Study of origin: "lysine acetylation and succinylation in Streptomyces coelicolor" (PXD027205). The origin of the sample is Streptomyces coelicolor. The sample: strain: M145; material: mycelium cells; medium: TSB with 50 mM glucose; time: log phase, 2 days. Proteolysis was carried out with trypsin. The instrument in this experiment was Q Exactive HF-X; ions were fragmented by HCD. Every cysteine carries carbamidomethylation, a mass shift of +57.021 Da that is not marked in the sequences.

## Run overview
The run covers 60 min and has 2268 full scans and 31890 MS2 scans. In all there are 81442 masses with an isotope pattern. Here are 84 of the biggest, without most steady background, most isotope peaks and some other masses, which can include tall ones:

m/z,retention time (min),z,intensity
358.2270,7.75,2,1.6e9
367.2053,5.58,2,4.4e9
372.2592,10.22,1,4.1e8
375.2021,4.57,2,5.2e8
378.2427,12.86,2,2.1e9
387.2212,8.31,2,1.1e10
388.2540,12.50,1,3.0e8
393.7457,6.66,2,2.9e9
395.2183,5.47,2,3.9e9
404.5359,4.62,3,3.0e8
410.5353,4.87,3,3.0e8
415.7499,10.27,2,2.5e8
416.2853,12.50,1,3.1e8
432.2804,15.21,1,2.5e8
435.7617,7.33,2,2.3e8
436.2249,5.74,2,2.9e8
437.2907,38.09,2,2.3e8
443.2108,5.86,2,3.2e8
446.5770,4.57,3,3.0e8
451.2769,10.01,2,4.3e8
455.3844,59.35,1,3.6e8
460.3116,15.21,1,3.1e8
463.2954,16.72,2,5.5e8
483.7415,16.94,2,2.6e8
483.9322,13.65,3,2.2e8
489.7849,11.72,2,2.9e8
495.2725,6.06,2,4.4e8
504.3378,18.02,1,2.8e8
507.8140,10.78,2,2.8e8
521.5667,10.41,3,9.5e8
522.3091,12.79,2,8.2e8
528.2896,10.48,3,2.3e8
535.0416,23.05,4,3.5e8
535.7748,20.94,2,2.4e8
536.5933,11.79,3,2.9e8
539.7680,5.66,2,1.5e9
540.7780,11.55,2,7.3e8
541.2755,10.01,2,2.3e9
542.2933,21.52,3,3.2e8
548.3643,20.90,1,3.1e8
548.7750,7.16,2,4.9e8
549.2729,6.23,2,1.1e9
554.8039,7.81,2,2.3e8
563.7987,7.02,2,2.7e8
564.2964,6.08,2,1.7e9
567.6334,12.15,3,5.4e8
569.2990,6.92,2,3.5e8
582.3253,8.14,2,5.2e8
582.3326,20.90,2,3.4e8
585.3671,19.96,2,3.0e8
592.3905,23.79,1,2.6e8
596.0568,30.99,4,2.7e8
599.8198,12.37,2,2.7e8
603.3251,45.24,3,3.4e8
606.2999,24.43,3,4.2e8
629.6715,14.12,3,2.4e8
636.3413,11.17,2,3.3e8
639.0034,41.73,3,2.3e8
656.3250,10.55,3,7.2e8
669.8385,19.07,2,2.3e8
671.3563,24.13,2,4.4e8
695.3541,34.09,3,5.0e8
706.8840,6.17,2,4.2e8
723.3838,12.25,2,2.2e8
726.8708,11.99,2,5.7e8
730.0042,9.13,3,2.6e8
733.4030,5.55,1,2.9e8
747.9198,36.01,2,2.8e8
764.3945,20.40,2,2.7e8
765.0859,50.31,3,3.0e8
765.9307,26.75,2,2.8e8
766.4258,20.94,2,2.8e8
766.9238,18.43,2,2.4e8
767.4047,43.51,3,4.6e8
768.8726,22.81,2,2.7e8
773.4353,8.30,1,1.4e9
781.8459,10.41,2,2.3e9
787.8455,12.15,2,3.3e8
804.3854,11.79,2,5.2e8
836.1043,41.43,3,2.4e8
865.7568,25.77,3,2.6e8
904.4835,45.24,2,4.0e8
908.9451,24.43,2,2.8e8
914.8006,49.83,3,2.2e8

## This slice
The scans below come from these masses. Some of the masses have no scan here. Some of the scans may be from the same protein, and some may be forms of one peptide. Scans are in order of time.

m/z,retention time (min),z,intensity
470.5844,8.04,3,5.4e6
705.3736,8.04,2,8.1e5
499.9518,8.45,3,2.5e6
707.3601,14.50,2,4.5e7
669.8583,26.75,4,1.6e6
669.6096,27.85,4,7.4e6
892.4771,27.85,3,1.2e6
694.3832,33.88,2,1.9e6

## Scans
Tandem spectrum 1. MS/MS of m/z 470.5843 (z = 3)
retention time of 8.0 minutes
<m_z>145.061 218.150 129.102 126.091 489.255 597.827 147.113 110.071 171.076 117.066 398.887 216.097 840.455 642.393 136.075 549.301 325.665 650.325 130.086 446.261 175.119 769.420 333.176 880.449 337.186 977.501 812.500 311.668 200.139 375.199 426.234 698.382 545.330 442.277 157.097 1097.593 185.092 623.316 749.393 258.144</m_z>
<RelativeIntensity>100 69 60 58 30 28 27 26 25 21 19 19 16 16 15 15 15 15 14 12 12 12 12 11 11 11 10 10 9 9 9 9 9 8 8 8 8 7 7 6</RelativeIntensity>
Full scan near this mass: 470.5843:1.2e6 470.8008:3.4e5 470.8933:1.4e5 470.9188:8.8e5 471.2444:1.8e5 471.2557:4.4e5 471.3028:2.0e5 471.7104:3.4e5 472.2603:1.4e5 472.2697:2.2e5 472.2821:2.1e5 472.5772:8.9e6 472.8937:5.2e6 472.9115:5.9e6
Likeliest peptide: SGAPSK(ac)ASHVLDAK [99%]
Source protein: Serine hydroxymethyltransferase (glyA, Q9KZA9)
Explained peaks:
110.071: Imm-H
117.066: a2
126.091: Imm-K(ac)-NH3
129.102: y1-H2O
130.086: y1-NH3
145.061: b2
147.113: y1
157.097: internal-PS-CO
185.092: internal-PS
200.139: y2-H2O
216.097: b3
218.150: y2
258.144: internal-SK(ac)
333.176: y3
398.887: y11³⁺
426.234: internal-APSK(ac)
446.261: y4
545.330: y5
549.301: y10²⁺
597.827: y11²⁺
623.316: b7-H2O
650.325: internal-PSK(ac)ASH
769.420: y7
840.455: y8
1097.593: y10

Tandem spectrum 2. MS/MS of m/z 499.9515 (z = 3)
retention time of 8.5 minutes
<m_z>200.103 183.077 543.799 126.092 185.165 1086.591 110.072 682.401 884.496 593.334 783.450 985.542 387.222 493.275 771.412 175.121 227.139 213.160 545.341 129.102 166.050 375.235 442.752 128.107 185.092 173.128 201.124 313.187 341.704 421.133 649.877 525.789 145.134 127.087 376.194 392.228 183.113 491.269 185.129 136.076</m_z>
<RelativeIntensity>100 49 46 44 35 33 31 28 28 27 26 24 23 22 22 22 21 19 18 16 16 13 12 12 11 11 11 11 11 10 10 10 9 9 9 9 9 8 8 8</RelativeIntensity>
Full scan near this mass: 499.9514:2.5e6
Likeliest peptide: AQIVTTTTHK(ac)SLR [99%]
Source protein: Serine hydroxymethyltransferase (glyA, Q9KZA9)
Explained peaks:
110.072: Imm-H
126.092: Imm-K(ac)-NH3
173.128: internal-VT-CO
175.121: y1
183.077: b2-NH3
183.113: internal-VT-H2O
185.165: internal-IV-CO
200.103: b2
201.124: internal-VT
213.160: internal-IV
313.187: b3
341.704: y5²⁺
375.235: y3
392.228: y6²⁺
442.752: y7²⁺
493.275: y8²⁺
543.799: y9²⁺
545.341: y4
593.334: y10²⁺
649.877: y11²⁺
682.401: y5
783.450: y6
884.496: y7
985.542: y8
1086.591: y9

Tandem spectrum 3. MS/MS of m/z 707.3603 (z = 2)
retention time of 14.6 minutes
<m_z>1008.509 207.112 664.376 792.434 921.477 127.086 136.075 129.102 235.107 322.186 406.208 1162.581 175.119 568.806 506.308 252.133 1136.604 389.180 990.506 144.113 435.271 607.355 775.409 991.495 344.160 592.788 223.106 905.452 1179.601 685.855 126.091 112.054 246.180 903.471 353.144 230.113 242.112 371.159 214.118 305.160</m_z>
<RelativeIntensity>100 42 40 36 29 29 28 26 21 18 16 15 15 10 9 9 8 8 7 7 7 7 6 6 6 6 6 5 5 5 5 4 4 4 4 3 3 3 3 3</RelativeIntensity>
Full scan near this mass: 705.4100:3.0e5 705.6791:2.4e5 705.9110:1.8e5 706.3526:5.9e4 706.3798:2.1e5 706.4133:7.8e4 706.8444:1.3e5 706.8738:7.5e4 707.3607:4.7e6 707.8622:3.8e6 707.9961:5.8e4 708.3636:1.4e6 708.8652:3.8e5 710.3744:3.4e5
Likeliest peptide: no peptide assigned

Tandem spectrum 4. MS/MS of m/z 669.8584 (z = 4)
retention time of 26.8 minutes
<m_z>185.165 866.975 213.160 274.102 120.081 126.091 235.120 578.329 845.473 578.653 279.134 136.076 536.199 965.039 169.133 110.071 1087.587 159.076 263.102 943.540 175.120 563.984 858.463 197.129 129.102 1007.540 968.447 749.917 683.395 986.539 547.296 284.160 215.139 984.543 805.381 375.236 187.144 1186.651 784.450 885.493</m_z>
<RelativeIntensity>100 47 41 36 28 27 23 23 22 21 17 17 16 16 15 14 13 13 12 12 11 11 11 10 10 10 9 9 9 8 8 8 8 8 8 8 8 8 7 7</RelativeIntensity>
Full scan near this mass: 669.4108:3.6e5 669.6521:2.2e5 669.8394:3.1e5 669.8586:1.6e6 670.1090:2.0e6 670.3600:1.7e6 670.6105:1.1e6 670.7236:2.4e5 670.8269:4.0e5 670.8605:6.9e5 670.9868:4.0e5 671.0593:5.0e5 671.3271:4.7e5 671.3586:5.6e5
Likeliest peptide: VLTGDFDPVPHAQIVTTTTHK(carb)SLR [90%]
Source protein: Serine hydroxymethyltransferase (glyA, Q9KZA9)
Explained peaks:
110.071: Imm-H
120.081: Imm-F
159.076: internal-TG
169.133: internal-PV-CO
175.120: y1
185.165: a2
187.144: internal-LT-CO
197.129: internal-PV
213.160: b2
215.139: internal-LT
235.120: internal-PH
263.102: internal-DF
274.102: internal-TGD
375.236: y3
547.296: internal-PHAQI
578.329: y15³⁺
683.395: y5
749.917: y13²⁺
784.450: y6
858.463: y15-NH3²⁺
866.975: y15²⁺
885.493: y7
965.039: y17²⁺
986.539: y8
1087.587: y9
1186.651: y10

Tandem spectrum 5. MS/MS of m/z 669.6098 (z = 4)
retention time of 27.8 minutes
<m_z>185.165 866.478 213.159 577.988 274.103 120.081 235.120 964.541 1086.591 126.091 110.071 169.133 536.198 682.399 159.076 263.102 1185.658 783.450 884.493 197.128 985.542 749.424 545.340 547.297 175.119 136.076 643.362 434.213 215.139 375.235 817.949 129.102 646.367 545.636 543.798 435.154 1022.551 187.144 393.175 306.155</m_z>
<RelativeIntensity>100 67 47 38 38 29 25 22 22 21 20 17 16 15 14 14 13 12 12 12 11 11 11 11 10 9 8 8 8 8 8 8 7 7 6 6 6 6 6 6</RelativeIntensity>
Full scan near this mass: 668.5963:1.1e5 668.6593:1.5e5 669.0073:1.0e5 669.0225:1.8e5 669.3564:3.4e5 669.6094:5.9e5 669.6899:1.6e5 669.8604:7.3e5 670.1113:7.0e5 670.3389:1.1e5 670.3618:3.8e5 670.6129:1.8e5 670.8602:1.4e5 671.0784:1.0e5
Relative to scan 2, the neutral mass is about 1177.58 Da heavier. Recurring here: scan 2's y3, y4, y5, y6, y7, y8, y9 and y9²⁺.
Likeliest peptide: VLTGDFDPVPHAQIVTTTTHK(ac)SLR [99%]
Source protein: Serine hydroxymethyltransferase (glyA, Q9KZA9)
Explained peaks:
110.071: Imm-H
120.081: Imm-F
126.091: Imm-K(ac)-NH3
159.076: internal-TG
169.133: internal-PV-CO
175.119: y1
185.165: a2
187.144: internal-LT-CO
197.128: internal-PV
213.159: b2
215.139: internal-LT
235.120: internal-PH
263.102: internal-DF
274.103: internal-TGD
306.155: internal-PHA
375.235: y3
434.213: internal-PHAQ
435.154: internal-GDFD
543.798: y9²⁺
545.340: y4
545.636: y14³⁺
547.297: internal-PHAQI
577.988: y15³⁺
643.362: y17³⁺
646.367: internal-PHAQIV
682.399: y5
749.424: y13²⁺
783.450: y6
817.949: y14²⁺
866.478: y15²⁺
884.493: y7
964.541: y17²⁺
985.542: y8
1086.591: y9
1185.658: y10

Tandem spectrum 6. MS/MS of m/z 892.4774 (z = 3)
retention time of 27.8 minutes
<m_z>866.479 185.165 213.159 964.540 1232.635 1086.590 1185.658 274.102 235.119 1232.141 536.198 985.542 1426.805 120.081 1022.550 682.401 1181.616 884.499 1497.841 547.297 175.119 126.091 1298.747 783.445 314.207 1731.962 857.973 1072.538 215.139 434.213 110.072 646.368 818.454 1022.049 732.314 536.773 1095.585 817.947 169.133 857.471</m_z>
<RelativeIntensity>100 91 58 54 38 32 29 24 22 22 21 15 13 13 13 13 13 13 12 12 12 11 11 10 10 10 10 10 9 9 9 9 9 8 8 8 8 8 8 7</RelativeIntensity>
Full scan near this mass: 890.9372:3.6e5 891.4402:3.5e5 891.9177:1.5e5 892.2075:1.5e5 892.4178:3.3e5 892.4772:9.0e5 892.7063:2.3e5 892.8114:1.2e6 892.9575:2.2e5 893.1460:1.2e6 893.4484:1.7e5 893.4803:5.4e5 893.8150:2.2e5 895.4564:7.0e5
The same neutral mass as scan 5, at another charge and at about the same time. Shared peaks include scan 5's y6, y7, y8, y9, y10, y14²⁺, y15²⁺ and y17²⁺.
Likeliest peptide: VLTGDFDPVPHAQIVTTTTHK(ac)SLR [99%]
Source protein: Serine hydroxymethyltransferase (glyA, Q9KZA9)
Explained peaks:
110.072: Imm-H
120.081: Imm-F
126.091: Imm-K(ac)-NH3
175.119: y1
185.165: a2
213.159: b2
215.139: internal-LT
235.119: internal-PH
274.102: internal-TGD
314.207: b3
434.213: internal-PHAQ
547.297: internal-PHAQI
646.368: internal-PHAQIV
682.401: y5
783.445: y6
817.947: y14²⁺
818.454: y14²⁺ 13C
857.471: y15-H2O²⁺
857.973: y15-NH3²⁺
866.479: y15²⁺
884.499: y7
964.540: y17²⁺
985.542: y8
1022.049: y18²⁺
1022.550: y18²⁺ 13C
1086.590: y9
1095.585: y19²⁺
1181.616: y21²⁺
1185.658: y10
1232.141: y22²⁺
1232.635: y22²⁺ 13C
1298.747: y11
1426.805: y12
1497.841: y13
1731.962: y15

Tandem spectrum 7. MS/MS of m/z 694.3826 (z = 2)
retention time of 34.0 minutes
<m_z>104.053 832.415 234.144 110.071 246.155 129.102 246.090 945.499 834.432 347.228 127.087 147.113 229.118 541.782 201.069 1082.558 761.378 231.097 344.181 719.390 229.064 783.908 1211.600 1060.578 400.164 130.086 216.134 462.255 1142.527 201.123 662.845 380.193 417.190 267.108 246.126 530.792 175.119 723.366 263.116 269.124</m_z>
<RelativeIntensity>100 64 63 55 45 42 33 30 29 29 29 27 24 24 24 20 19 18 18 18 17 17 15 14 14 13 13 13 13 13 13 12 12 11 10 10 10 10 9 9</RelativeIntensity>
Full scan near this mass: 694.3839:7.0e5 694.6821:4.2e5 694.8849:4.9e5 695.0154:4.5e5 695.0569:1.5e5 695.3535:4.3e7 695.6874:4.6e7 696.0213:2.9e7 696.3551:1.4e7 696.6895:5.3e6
Likeliest peptide: VEVPFLEK(ac)TGAR [40%]
Source protein: Serine hydroxymethyltransferase (glyA, Q9KZA9), if the peptide is right
Explained peaks:
175.119: y1
201.123: a2
229.118: b2
246.155: y2
530.792: y9²⁺
1060.578: y9

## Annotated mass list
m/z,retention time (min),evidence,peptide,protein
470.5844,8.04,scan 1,SGAPSK(ac)ASHVLDAK,glyA
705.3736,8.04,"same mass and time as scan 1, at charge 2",SGAPSK(ac)ASHVLDAK,glyA
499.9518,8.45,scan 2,AQIVTTTTHK(ac)SLR,glyA
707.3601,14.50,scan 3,unknown,-
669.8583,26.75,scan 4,VLTGDFDPVPHAQIVTTTTHK(carb)SLR,glyA
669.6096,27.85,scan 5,VLTGDFDPVPHAQIVTTTTHK(ac)SLR,glyA
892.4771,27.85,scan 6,VLTGDFDPVPHAQIVTTTTHK(ac)SLR,glyA
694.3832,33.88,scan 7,VEVPFLEK(ac)TGAR (only a guess),"glyA, if the peptide is right"

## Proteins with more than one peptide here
- Scans 1, 2, 4, 5 and 6: 3 peptides of Serine hydroxymethyltransferase (glyA, Q9KZA9). These scans cover residues 255-278 and 443-456 of its 481 residues. Scan 7 may belong here too.